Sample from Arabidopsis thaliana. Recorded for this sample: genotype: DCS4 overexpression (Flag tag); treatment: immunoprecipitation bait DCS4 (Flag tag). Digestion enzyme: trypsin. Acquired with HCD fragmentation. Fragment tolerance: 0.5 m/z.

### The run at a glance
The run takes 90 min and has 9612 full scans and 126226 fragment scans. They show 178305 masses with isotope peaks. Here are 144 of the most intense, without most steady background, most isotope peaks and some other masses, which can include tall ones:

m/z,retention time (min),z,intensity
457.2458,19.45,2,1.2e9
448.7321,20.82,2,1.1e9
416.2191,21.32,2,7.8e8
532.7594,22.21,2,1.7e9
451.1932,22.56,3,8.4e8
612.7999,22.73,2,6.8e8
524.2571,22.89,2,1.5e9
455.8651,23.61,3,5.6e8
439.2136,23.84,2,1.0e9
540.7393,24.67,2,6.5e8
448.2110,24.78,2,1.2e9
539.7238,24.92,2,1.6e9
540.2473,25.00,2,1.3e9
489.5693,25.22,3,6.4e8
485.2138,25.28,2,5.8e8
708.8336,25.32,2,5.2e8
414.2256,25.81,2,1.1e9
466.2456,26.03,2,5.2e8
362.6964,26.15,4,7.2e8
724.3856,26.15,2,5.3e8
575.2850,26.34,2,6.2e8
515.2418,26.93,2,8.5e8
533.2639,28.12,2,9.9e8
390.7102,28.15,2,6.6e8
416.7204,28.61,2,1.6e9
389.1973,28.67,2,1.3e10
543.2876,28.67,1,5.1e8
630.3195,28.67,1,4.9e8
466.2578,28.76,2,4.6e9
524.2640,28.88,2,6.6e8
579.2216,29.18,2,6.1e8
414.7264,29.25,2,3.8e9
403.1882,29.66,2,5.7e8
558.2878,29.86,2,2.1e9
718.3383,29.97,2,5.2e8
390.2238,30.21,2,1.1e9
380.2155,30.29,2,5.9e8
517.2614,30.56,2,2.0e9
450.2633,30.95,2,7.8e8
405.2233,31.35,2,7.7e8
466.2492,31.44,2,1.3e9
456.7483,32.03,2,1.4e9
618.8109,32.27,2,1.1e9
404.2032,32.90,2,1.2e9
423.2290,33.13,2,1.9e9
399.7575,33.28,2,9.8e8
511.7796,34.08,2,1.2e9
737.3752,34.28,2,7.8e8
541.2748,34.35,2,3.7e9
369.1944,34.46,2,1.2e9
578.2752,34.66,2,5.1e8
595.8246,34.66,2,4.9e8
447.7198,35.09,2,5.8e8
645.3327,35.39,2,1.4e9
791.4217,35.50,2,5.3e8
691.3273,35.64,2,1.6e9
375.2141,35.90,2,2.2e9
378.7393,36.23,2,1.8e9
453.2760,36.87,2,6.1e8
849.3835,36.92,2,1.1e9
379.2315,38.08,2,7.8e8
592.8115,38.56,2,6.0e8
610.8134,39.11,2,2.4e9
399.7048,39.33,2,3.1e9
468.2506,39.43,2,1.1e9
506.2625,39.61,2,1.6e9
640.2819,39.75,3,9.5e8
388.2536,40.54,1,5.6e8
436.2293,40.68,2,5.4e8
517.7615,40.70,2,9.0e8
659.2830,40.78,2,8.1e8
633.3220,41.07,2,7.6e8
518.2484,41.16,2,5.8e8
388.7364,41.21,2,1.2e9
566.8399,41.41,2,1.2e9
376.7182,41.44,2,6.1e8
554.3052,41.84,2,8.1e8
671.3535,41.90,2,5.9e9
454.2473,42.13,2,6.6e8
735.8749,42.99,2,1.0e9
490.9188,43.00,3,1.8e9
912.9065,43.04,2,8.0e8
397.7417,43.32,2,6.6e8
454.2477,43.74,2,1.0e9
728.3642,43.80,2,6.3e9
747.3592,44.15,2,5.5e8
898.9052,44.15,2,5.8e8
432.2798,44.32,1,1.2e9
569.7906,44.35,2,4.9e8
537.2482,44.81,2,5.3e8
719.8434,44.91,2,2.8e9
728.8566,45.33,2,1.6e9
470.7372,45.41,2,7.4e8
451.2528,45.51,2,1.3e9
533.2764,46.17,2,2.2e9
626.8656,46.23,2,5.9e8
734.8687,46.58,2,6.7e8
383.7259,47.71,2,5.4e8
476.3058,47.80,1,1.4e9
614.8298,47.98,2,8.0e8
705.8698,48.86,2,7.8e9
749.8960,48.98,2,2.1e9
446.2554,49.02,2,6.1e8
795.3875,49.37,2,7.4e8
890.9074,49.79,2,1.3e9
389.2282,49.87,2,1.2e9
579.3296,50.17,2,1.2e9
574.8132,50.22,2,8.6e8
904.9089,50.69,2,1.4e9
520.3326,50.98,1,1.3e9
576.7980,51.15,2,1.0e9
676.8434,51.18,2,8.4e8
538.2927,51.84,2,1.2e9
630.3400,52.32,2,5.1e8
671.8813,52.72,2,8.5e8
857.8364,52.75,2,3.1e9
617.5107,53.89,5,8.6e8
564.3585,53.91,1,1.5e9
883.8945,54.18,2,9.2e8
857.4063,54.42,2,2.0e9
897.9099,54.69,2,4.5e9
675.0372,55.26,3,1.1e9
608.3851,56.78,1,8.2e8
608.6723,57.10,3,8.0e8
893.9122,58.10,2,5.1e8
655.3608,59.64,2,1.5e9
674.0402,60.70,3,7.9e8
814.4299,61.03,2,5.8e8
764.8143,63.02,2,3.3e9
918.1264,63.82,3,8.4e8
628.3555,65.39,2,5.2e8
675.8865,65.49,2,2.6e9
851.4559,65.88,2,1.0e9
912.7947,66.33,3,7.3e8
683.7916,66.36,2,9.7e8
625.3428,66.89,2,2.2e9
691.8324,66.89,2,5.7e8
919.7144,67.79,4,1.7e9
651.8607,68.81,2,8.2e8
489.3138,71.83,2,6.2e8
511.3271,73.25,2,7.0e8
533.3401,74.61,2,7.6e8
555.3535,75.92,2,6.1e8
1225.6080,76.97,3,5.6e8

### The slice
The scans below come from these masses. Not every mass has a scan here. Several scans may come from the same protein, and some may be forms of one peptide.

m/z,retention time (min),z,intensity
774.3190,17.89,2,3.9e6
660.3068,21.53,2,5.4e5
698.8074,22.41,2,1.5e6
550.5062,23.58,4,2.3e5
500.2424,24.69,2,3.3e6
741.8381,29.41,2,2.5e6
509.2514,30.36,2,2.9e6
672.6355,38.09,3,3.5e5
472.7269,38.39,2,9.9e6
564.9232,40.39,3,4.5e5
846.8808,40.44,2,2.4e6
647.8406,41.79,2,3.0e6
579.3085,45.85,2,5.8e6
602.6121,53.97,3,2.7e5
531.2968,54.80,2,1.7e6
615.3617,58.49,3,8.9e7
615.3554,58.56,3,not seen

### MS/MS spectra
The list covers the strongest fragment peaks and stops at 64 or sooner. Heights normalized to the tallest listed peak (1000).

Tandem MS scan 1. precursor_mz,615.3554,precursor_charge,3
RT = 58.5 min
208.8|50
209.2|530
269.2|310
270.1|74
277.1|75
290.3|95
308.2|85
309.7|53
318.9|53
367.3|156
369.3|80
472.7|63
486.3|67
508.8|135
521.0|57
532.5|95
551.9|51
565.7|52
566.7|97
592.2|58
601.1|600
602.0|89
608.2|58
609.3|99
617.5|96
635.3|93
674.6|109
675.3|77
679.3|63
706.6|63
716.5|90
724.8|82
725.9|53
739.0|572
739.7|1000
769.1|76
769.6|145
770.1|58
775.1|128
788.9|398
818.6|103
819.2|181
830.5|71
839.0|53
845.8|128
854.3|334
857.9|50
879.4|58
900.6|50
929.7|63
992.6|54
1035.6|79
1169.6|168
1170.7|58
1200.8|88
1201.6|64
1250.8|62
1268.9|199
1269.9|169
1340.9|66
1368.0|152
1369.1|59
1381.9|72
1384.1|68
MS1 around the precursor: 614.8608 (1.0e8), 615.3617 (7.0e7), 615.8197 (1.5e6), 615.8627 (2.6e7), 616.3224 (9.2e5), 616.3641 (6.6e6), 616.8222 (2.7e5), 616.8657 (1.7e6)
Possible sequences: {"HAVGLVRPVSIAFEVIH": "99%"}
Protein: Thiol protease aleurain (ALEU, Q8H166)
Interpreted peaks: 269.2 = y2; 769.1 = y14++; 818.6 = y15++; 854.3 = y16++; 209.2 = b2; 308.2 = b3; 367.3 = b7++; 830.5 = b8; 929.7 = b9; 508.8 = b10++; 565.7 = b11++; 1200.8 = b12; 601.1 = b12++; 674.6 = b13++; 739.0 = b14++; 788.9 = b15++; 716.5 = b7-NH3; 609.3 = precursor-H2O+++

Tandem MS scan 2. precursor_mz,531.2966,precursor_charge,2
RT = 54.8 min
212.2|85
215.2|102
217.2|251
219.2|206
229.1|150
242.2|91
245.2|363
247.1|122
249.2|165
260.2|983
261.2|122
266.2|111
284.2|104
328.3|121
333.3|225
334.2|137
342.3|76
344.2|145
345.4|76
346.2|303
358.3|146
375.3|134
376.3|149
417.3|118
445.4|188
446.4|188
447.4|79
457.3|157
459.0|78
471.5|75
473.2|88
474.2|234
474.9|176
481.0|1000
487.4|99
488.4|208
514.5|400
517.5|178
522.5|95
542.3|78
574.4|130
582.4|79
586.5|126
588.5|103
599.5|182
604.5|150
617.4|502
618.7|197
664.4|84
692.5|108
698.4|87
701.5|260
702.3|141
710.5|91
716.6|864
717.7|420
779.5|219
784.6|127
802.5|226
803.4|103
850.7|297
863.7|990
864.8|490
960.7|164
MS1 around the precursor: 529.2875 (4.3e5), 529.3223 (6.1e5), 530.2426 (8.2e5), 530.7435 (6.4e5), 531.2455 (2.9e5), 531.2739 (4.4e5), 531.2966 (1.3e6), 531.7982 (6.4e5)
Possible sequences: {"TPFVELDIK": "99%"}
Protein: Cytosolic isocitrate dehydrogenase [NADP] (CICDH, Q9SRZ6)
Interpreted peaks: 260.2 = y2; 375.3 = y3; 488.4 = y4; 617.4 = y5; 716.6 = y6; 863.7 = y7; 960.7 = y8; 481.0 = y8++; 346.2 = b3; 445.4 = b4; 574.4 = b5; 802.5 = b7; 358.3 = y3-NH3; 471.5 = y4-NH3; 599.5 = y5-H2O; 328.3 = b3-H2O; 522.5 = precursor-H2O++; 717.7 = y6 iso1; 803.4 = b7 iso1; 864.8 = y7 iso1

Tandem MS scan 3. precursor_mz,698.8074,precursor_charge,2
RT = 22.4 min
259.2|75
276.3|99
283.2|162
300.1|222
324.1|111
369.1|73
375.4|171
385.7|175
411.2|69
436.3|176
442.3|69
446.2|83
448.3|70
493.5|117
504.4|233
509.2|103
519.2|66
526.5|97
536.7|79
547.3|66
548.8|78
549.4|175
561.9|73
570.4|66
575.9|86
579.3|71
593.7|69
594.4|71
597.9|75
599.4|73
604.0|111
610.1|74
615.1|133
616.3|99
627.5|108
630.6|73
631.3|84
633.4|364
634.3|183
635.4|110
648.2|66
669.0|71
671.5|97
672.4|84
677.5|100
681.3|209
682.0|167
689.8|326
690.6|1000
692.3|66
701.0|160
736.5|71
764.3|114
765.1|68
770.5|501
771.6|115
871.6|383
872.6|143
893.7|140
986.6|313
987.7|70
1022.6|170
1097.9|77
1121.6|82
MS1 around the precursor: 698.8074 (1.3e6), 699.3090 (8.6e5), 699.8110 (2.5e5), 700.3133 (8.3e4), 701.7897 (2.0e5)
Possible sequences: {"[Gln->pyro-Glu]-QGNQDTHEEVTR": "99%"}
Protein: Protein TONNEAU 1a (TON1A, Q9FQ25)
Interpreted peaks: 276.3 = y2; 375.4 = y3; 504.4 = y4; 633.4 = y5; 770.5 = y6; 385.7 = y6++; 871.6 = y7; 436.3 = y7++; 986.6 = y8; 615.1 = y10++; 283.2 = b3; 411.2 = b4; 526.5 = b5; 627.5 = b6; 764.3 = b7; 1022.6 = b9; 1121.6 = b10; 259.2 = y2-NH3; 509.2 = b5-NH3; 599.4 = a6; 736.5 = a7; 689.8 = precursor-H2O++; 634.3 = y5 iso1; 765.1 = b7 iso1; 771.6 = y6 iso1; 872.6 = y7 iso1; 987.7 = y8 iso1

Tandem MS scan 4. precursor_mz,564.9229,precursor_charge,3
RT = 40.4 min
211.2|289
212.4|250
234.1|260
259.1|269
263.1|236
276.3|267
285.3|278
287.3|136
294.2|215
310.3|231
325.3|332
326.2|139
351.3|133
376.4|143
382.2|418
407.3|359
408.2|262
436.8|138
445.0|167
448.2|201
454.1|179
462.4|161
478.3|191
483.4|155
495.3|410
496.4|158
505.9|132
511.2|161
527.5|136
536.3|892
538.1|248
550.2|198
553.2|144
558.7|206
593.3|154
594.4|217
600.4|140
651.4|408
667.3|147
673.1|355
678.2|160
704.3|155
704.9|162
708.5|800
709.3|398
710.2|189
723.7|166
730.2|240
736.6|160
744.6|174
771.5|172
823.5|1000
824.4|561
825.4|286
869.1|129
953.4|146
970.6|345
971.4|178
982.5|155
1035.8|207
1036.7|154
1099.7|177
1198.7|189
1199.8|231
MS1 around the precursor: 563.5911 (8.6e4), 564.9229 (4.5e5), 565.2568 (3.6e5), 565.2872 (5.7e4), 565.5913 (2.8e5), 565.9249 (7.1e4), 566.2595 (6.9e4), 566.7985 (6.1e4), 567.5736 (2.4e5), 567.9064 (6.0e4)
Possible sequences: {"VANPIVEM[Oxidation]DGDEMTR": "99%"}
Protein: Cytosolic isocitrate dehydrogenase [NADP] (CICDH, Q9SRZ6)
Interpreted peaks: 276.3 = y2; 407.3 = y3; 536.3 = y4; 651.4 = y5; 708.5 = y6; 823.5 = y7; 970.6 = y8; 1099.7 = y9; 550.2 = y9++; 1198.7 = y10; 704.9 = y12++; 285.3 = b3; 382.2 = b4; 495.3 = b5; 594.4 = b6; 478.3 = b5-NH3; 496.4 = b5 iso1; 709.3 = y6 iso1; 824.4 = y7 iso1; 971.4 = y8 iso1

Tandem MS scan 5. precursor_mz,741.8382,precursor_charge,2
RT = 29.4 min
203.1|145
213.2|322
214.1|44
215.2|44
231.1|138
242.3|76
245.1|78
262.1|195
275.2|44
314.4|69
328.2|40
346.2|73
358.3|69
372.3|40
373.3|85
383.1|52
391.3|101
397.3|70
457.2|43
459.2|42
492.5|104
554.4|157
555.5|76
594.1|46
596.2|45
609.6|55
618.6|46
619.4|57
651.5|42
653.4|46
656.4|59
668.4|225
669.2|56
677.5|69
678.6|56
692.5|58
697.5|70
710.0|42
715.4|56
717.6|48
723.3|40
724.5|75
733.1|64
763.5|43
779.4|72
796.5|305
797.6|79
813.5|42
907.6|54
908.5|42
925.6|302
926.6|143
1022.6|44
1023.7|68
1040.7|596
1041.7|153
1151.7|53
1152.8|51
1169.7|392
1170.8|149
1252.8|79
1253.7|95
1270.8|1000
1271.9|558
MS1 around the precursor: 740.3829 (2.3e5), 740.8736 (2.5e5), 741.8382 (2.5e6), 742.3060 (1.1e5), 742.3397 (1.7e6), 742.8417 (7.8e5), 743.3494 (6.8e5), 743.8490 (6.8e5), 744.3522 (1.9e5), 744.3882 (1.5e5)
Possible sequences: {"VITEDEQNYESR": "99%"}
Protein: Sporulation-specific protein (At1g22060, F4HZS8)
Interpreted peaks: 262.1 = y2; 391.3 = y3; 554.4 = y4; 668.4 = y5; 796.5 = y6; 925.6 = y7; 1040.7 = y8; 1169.7 = y9; 1270.8 = y10; 692.5 = y11++; 213.2 = b2; 314.4 = b3; 373.3 = y3-H2O; 651.5 = y5-NH3; 779.4 = y6-NH3; 907.6 = y7-H2O; 1022.6 = y8-H2O; 1023.7 = y8-NH3; 1151.7 = y9-H2O; 1252.8 = y10-H2O; 1253.7 = y10-NH3; 733.1 = precursor-H2O++; 555.5 = y4 iso1; 669.2 = y5 iso1; 926.6 = y7 iso1; 1041.7 = y8 iso1; 1170.8 = y9 iso1; 1271.9 = y10 iso1

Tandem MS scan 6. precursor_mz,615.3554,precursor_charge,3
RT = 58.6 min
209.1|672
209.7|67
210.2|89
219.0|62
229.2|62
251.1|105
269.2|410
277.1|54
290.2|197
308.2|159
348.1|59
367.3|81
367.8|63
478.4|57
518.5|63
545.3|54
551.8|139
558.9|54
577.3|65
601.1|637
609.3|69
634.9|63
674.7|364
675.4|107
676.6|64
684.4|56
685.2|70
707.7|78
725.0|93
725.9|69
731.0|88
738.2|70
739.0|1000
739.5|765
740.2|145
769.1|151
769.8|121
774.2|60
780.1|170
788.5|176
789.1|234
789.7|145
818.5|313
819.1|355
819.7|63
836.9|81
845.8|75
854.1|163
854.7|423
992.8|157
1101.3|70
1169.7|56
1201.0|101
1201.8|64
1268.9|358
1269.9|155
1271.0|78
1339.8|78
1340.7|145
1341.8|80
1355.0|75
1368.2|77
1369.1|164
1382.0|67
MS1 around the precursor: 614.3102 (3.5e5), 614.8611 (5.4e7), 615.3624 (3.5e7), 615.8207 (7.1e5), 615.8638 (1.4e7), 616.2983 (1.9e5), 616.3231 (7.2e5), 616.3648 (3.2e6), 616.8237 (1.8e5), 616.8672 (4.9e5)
The same precursor as scan 1 and at about the same time. The peaks in common include that scan's b12++, b13++, b14++, b15++, y2, y14++, y15++ and y16++.
Possible sequences: {"HAVGLVRPVSIAFEVIH": "99%"}
Protein: Thiol protease aleurain (ALEU, Q8H166)
Interpreted peaks: 269.2 = y2; 769.1 = y14++; 818.5 = y15++; 854.1 = y16++; 209.1 = b2; 308.2 = b3; 478.4 = b5; 577.3 = b6; 367.3 = b7++; 1201.0 = b12; 601.1 = b12++; 674.7 = b13++; 739.0 = b14++; 788.5 = b15++; 251.1 = y2-H2O; 290.2 = b3-H2O; 675.4 = y12-NH3++ or y12-H2O++; 1201.8 = b12 iso1

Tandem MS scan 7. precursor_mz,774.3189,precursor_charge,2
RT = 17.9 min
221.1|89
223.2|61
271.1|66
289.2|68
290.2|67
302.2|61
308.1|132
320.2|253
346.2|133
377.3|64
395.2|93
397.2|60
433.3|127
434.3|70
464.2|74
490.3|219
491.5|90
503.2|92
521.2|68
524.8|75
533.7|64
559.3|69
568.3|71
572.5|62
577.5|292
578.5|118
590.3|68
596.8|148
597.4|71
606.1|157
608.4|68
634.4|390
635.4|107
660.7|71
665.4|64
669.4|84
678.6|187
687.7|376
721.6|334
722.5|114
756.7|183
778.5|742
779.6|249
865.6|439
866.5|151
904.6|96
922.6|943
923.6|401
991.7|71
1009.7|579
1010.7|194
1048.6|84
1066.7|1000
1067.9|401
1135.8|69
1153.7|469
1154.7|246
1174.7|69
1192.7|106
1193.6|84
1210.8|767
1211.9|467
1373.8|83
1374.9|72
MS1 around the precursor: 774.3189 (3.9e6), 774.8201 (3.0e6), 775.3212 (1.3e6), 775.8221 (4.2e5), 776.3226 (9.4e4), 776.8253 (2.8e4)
Possible sequences: {"SSYGSGSGSGSGSGSGNR": "99%"}
Protein: 29 kDa ribonucleoprotein, chloroplastic (CP29A, Q43349)
Interpreted peaks: 289.2 = y2; 346.2 = y3; 433.3 = y4; 490.3 = y5; 577.5 = y6; 634.4 = y7; 721.6 = y8; 778.5 = y9; 865.6 = y10; 922.6 = y11; 1009.7 = y12; 1066.7 = y13; 1153.7 = y14; 1210.8 = y15; 606.1 = y15++; 687.7 = y16++; 395.2 = b4; 559.3 = y6-H2O; 904.6 = y11-H2O; 991.7 = y12-H2O; 1048.6 = y13-H2O; 1135.8 = y14-H2O; 1192.7 = y15-H2O; 678.6 = y16-H2O++; 320.2 = b3-H2O; 377.3 = b4-H2O; 464.2 = b5-H2O; 608.4 = b7-H2O; 665.4 = b8-H2O; 1174.7 = a15; 1373.8 = y16 or b17; 491.5 = y5 iso1; 578.5 = y6 iso1; 635.4 = y7 iso1; 722.5 = y8 iso1; 779.6 = y9 iso1; 866.5 = y10 iso1; 923.6 = y11 iso1; 1010.7 = y12 iso1; 1067.9 = y13 iso1; 1154.7 = y14 iso1; 1193.6 = y15-H2O iso1; 1211.9 = y15 iso1

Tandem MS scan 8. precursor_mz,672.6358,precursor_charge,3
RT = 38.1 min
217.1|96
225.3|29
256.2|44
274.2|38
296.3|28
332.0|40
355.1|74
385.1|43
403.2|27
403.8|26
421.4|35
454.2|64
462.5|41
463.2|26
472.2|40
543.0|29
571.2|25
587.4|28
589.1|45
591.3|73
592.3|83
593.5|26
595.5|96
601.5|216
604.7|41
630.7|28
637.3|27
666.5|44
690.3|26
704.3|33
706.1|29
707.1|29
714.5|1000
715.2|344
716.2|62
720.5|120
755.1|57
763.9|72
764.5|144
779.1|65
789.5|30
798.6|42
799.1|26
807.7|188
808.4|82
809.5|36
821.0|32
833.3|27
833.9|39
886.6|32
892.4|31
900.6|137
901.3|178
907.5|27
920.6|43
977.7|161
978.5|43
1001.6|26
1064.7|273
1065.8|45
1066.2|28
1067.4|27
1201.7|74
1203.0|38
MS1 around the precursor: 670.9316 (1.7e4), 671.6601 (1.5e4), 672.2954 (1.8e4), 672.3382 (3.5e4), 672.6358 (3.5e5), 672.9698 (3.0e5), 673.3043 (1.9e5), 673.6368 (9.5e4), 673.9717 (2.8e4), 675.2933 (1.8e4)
Possible sequences: {"SEWSVPEHSGSIEETGER": "99%"}
Protein: Two-component response regulator ARR1 (ARR1, Q940D0)
Interpreted peaks: 462.5 = y4; 591.3 = y5; 720.5 = y6; 920.6 = y8; 977.7 = y9; 1064.7 = y10; 1201.7 = y11; 601.5 = y11++; 714.5 = y13++; 763.9 = y14++; 807.7 = y15++; 900.6 = y16++; 217.1 = b2; 403.2 = b3; 592.3 = b11++; 978.5 = y9 iso1; 1065.8 = y10 iso1

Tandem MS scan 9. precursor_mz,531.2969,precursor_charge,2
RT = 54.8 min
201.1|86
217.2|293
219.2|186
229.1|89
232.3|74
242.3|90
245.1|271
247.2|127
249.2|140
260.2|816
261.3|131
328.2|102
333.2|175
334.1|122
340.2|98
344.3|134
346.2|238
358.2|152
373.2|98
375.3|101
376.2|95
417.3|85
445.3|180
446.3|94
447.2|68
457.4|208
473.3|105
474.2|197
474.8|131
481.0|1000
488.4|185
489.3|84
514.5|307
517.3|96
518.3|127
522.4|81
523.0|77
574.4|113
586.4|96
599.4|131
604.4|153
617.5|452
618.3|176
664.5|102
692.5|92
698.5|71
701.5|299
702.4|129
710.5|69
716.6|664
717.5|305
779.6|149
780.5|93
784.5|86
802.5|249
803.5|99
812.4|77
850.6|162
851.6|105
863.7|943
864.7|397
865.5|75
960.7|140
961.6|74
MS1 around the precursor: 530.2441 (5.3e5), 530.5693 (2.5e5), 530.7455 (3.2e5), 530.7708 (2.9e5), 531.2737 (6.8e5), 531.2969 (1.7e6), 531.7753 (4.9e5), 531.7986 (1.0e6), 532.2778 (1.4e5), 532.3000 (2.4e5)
Same precursor as scan 2 and at about the same time. Recurring here: that scan's y2, y3, y4, y5, y6, y7, y8 and y8++.
Possible sequences: {"TPFVELDIK": "99%"}
Protein: Cytosolic isocitrate dehydrogenase [NADP] (CICDH, Q9SRZ6)
Interpreted peaks: 260.2 = y2; 375.3 = y3; 488.4 = y4; 617.5 = y5; 716.6 = y6; 863.7 = y7; 960.7 = y8; 481.0 = y8++; 346.2 = b3; 445.3 = b4; 574.4 = b5; 802.5 = b7; 242.3 = y2-H2O; 599.4 = y5-H2O; 698.5 = y6-H2O; 328.2 = b3-H2O; 784.5 = b7-H2O; 522.4 = precursor-H2O++; 618.3 = y5 iso1; 717.5 = y6 iso1; 803.5 = b7 iso1; 864.7 = y7 iso1; 961.6 = y8 iso1

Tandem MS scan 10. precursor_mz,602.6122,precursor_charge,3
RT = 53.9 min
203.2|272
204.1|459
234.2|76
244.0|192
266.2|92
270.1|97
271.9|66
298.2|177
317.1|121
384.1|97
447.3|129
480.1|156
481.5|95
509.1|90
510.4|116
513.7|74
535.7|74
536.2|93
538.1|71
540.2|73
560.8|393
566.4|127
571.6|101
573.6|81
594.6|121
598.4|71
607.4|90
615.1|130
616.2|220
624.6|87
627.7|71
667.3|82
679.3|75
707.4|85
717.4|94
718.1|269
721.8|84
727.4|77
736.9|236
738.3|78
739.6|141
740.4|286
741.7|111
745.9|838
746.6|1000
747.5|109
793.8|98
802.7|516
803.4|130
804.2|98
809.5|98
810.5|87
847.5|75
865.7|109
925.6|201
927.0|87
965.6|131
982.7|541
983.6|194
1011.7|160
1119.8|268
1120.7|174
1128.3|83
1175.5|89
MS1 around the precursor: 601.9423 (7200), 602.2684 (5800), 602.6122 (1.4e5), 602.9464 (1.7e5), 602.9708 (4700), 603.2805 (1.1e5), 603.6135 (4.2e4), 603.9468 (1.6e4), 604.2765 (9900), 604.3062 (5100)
Possible sequences: {"DSLGWQHGWGSDYLGK": "99%"}
Protein: Sporulation-specific protein (At1g22060, F4HZS8)
Interpreted peaks: 204.1 = y2; 739.6 = y7; 925.6 = y8; 982.7 = y9; 1119.8 = y10; 624.6 = y11++; 717.4 = y12++; 802.7 = y14++; 535.7 = y14+++; 203.2 = b2; 298.2 = b3-H2O or y5++; 983.6 = y9 iso1; 1120.7 = y10 iso1

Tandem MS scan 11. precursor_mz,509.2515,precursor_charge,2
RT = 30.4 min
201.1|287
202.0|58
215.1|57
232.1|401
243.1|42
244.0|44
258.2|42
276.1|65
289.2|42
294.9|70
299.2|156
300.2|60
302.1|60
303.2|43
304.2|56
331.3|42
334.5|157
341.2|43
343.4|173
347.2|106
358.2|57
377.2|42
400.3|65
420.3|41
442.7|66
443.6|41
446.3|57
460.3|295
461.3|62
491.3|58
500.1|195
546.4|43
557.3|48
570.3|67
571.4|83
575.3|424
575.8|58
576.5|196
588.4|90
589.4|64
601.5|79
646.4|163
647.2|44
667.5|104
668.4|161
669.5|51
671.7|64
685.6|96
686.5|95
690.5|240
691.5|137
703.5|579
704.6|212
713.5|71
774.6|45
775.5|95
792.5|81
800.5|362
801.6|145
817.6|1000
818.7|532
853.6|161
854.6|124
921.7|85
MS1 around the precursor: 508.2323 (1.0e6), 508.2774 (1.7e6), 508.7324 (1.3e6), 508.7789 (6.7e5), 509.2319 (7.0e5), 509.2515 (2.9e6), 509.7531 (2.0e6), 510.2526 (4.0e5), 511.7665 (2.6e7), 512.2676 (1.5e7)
Possible sequences: {"SLNGADLDGR": "99%"}
Protein: 29 kDa ribonucleoprotein, chloroplastic (CP29A, Q43349)
Interpreted peaks: 232.1 = y2; 347.2 = y3; 460.3 = y4; 575.3 = y5; 646.4 = y6; 703.5 = y7; 817.6 = y8; 201.1 = b2; 215.1 = y2-NH3; 557.3 = y5-H2O; 461.3 = y4 iso1; 647.2 = y6 iso1; 704.6 = y7 iso1; 818.7 = y8 iso1

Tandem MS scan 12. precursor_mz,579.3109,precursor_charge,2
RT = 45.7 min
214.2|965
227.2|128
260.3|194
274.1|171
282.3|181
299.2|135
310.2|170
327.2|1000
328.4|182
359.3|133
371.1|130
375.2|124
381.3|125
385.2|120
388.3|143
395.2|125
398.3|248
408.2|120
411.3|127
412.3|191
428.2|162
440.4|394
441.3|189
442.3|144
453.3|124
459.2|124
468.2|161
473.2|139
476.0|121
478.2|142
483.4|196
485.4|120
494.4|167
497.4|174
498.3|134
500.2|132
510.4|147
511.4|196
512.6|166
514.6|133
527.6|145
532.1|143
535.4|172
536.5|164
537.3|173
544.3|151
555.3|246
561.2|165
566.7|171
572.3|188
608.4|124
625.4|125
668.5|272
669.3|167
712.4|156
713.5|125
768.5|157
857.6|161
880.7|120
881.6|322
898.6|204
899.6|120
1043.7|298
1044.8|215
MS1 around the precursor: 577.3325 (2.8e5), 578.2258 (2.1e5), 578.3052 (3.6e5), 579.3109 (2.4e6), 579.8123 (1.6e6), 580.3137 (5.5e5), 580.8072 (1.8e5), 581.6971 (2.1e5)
Possible sequences: {"NVIIANSEGIQ": "99%"}
Protein: Glucose-1-phosphate adenylyltransferase large subunit 1, chloroplastic (ADG2, P55229)
Interpreted peaks: 260.3 = y2; 1043.7 = y10; 214.2 = b2; 327.2 = b3; 440.4 = b4; 511.4 = b5; 625.4 = b6; 712.4 = b7; 898.6 = b9; 310.2 = b3-NH3; 494.4 = b5-NH3; 899.6 = b9 iso1; 1044.8 = y10 iso1

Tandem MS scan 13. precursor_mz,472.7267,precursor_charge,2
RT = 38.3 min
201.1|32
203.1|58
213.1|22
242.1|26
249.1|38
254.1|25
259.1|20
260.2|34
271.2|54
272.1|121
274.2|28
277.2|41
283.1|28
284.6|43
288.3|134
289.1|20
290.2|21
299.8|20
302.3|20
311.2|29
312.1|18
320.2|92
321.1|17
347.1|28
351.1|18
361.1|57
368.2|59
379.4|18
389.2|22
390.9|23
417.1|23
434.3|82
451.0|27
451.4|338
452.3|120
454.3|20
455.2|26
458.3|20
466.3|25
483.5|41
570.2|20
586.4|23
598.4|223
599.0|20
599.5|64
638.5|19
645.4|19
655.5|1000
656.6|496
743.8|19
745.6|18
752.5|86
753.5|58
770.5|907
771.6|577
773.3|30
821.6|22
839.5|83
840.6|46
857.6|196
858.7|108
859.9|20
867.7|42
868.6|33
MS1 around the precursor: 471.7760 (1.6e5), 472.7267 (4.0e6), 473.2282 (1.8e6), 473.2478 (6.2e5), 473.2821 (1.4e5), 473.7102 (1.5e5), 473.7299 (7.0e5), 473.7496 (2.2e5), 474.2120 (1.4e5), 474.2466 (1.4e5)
Possible sequences: {"SSDGFYIR": "99%"}
Protein: Glucose-1-phosphate adenylyltransferase large subunit 1, chloroplastic (ADG2, P55229)
Interpreted peaks: 288.3 = y2; 451.4 = y3; 598.4 = y4; 655.5 = y5; 770.5 = y6; 857.6 = y7; 290.2 = b3; 434.3 = y3-NH3; 839.5 = y7-H2O; 272.1 = b3-H2O; 466.3 = a5; 752.5 = y6-H2O or b7-H2O; 452.3 = y3 iso1; 656.6 = y5 iso1; 771.6 = y6 iso1; 840.6 = y7-H2O iso1; 858.7 = y7 iso1

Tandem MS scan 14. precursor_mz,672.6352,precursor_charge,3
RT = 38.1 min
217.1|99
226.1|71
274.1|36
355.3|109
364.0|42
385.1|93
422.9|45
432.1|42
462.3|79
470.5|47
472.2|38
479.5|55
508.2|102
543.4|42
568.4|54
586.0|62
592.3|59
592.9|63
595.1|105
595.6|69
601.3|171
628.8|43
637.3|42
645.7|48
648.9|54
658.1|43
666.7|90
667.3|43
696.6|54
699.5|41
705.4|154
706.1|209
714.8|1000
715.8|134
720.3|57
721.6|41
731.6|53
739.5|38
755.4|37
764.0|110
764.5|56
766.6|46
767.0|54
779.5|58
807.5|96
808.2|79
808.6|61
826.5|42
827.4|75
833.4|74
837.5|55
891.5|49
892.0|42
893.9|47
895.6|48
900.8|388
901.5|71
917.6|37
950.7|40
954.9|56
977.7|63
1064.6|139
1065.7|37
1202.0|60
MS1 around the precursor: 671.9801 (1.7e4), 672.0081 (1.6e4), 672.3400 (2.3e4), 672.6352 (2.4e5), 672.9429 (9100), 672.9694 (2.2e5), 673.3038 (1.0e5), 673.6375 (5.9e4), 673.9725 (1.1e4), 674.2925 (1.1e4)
Same precursor as scan 8 and at about the same time. Shared peaks include that scan's y4, y6, y10, y11++, y13++, y14++, y15++ and y16++.
Possible sequences: {"SEWSVPEHSGSIEETGER": "99%"}
Protein: Two-component response regulator ARR1 (ARR1, Q940D0)
Interpreted peaks: 462.3 = y4; 720.3 = y6; 833.4 = y7; 1064.6 = y10; 601.3 = y11++; 714.8 = y13++; 764.0 = y14++; 807.5 = y15++; 900.8 = y16++; 217.1 = b2; 648.9 = b12++; 705.4 = y13-H2O++; 706.1 = y13-NH3++; 472.2 = b4-H2O; 666.7 = precursor-H2O+++; 1065.7 = y10 iso1

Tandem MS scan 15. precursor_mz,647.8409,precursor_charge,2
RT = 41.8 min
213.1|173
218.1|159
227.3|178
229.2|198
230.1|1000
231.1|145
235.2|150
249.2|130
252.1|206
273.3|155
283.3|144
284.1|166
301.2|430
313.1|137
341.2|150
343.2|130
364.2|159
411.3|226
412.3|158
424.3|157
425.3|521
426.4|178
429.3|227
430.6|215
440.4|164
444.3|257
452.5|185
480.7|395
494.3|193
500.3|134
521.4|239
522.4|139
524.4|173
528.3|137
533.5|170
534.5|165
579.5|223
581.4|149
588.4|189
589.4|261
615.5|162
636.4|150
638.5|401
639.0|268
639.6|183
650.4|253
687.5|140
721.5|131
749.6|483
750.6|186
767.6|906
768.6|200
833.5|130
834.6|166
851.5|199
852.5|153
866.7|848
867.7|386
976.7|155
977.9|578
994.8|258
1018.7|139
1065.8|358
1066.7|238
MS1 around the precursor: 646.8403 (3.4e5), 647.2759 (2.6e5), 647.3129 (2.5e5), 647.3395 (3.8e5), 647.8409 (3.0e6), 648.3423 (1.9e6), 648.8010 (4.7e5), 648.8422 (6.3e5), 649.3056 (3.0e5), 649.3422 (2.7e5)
Possible sequences: {"TGAAQVEGGVHGLV": "99%"}
Protein: Inosine-5'-monophosphate dehydrogenase 1 (IMPDH, P47996)
Interpreted peaks: 425.3 = y4; 524.4 = y5; 581.4 = y6; 638.5 = y7; 767.6 = y8; 866.7 = y9; 994.8 = y10; 1065.8 = y11; 230.1 = b3; 301.2 = b4; 429.3 = b5; 528.3 = b6; 283.3 = b4-H2O; 411.3 = b5-H2O; 273.3 = a4; 500.3 = a6; 639.0 = precursor-H2O++; 426.4 = y4 iso1; 768.6 = y8 iso1; 867.7 = y9 iso1; 1066.7 = y11 iso1

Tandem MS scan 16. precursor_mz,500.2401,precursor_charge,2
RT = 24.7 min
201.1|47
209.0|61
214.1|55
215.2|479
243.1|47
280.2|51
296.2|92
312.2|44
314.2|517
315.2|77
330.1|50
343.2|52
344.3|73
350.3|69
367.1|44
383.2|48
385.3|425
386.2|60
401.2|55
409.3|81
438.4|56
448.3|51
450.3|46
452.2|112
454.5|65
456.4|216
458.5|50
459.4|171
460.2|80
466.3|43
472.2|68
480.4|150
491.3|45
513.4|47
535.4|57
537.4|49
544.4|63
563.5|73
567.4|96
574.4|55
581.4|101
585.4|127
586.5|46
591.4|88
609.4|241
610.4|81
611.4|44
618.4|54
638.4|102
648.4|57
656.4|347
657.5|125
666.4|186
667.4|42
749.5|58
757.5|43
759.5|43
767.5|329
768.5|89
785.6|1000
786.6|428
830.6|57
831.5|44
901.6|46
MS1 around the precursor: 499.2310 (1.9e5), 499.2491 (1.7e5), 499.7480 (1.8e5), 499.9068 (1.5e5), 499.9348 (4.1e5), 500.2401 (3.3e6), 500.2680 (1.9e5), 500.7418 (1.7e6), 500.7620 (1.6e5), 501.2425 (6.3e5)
Possible sequences: {"TIEAEAAHGT": "99%"}
Protein: Cytosolic isocitrate dehydrogenase [NADP] (CICDH, Q9SRZ6) (or a close relative)
Interpreted peaks: 314.2 = y3; 385.3 = y4; 456.4 = y5; 585.4 = y6; 656.4 = y7; 785.6 = y8; 215.2 = b2; 344.3 = b3; 544.4 = b5; 296.2 = y3-H2O; 567.4 = y6-H2O; 638.4 = y7-H2O; 386.2 = y4 iso1; 586.5 = y6 iso1; 657.5 = y7 iso1; 786.6 = y8 iso1

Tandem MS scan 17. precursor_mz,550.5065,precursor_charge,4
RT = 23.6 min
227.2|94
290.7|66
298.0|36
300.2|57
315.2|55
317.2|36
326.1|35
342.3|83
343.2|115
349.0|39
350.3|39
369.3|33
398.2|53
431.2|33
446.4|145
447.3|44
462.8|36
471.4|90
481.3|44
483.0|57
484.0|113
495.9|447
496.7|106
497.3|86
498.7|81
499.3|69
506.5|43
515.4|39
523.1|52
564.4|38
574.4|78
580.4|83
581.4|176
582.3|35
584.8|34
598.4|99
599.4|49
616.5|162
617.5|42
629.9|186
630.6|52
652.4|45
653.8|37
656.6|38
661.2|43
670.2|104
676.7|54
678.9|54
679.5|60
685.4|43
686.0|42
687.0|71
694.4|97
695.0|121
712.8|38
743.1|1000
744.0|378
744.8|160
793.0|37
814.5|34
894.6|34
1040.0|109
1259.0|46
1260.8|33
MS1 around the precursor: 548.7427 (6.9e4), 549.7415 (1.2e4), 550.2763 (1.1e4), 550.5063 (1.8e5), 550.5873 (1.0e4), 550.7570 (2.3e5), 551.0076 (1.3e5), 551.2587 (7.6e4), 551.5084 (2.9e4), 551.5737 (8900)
Possible sequences: {"VDQATTVPEDESSEHKPSDK": "99%"}
Protein: Protein disulfide-isomerase 5-2 (PDIL5-2, Q94F09)
Interpreted peaks: 446.4 = y4; 574.4 = y5; 629.9 = y11++; 743.1 = y13++; 495.9 = y13+++; 343.2 = b3; 515.4 = b5; 616.5 = b6; 471.4 = b9++; 497.3 = b5-H2O; 598.4 = b6-H2O; 315.2 = a3; 694.4 = y12++ or y6-NH3; 447.3 = y4 iso1; 617.5 = b6 iso1

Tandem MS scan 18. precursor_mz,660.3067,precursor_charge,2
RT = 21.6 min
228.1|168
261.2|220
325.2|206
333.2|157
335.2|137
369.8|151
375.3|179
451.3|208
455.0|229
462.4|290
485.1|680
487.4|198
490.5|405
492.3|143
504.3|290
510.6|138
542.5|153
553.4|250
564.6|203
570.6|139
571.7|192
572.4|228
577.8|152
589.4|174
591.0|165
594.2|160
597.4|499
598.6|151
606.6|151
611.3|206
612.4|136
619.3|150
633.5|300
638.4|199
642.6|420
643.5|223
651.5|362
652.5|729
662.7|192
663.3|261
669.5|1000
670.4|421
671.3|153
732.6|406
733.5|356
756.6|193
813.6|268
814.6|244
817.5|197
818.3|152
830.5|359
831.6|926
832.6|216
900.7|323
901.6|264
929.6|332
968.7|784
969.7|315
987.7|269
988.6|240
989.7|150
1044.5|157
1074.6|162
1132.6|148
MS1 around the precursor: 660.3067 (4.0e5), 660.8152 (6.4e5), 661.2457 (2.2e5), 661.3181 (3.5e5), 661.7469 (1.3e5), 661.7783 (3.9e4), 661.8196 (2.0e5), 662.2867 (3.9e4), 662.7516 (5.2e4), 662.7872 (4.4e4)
Possible sequences: {"STGSSSGSPPDVNK": "99%"}
Protein: Embryogenesis-like protein (EML, Q9M9H3)
Interpreted peaks: 261.2 = y2; 572.4 = y5; 669.5 = y6; 756.6 = y7; 813.6 = y8; 900.7 = y9; 987.7 = y10; 1074.6 = y11; 333.2 = b4; 817.5 = a10; 651.5 = precursor-H2O++; 670.4 = y6 iso1

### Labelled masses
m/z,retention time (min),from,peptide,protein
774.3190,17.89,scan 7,SSYGSGSGSGSGSGSGNR,CP29A
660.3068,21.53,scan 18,STGSSSGSPPDVNK,EML
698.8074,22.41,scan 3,[Gln->pyro-Glu]-QGNQDTHEEVTR,TON1A
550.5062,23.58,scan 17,VDQATTVPEDESSEHKPSDK,PDIL5-2
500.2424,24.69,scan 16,TIEAEAAHGT,CICDH (or a close relative)
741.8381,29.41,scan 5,VITEDEQNYESR,Sporulation-specific protein (F4HZS8)
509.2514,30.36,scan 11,SLNGADLDGR,CP29A
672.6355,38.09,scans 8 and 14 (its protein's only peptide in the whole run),SEWSVPEHSGSIEETGER,ARR1 (rests on one peptide)
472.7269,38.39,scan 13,SSDGFYIR,ADG2
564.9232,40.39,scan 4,VANPIVEM[Oxidation]DGDEMTR,CICDH
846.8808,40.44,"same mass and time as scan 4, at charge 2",VANPIVEM[Oxidation]DGDEMTR,CICDH
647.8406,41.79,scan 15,TGAAQVEGGVHGLV,IMPDH
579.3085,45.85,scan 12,NVIIANSEGIQ,ADG2
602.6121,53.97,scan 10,DSLGWQHGWGSDYLGK,Sporulation-specific protein (F4HZS8)
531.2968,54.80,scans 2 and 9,TPFVELDIK,CICDH
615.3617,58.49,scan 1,HAVGLVRPVSIAFEVIH,ALEU
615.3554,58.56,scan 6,HAVGLVRPVSIAFEVIH,ALEU

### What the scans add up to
- Scans 2, 4, 9 and 16: 3 peptides of Cytosolic isocitrate dehydrogenase [NADP] (CICDH, Q9SRZ6). These scans cover residues 8-22, 34-42 and 302-311 of its 410 residues. 1 of the peptides could also come from a close relative.
- Scans 5 and 10: 2 peptides of Sporulation-specific protein (At1g22060, F4HZS8). These scans cover residues 267-282 and 1030-1041 of its 1999 residues.
- Scans 7 and 11: 2 peptides of 29 kDa ribonucleoprotein, chloroplastic (CP29A, Q43349). These scans cover residues 241-258 and 317-326 of its 342 residues.
- Scans 12 and 13: 2 peptides of Glucose-1-phosphate adenylyltransferase large subunit 1, chloroplastic (ADG2, P55229). These scans cover residues 482-492 and 497-504 of its 522 residues.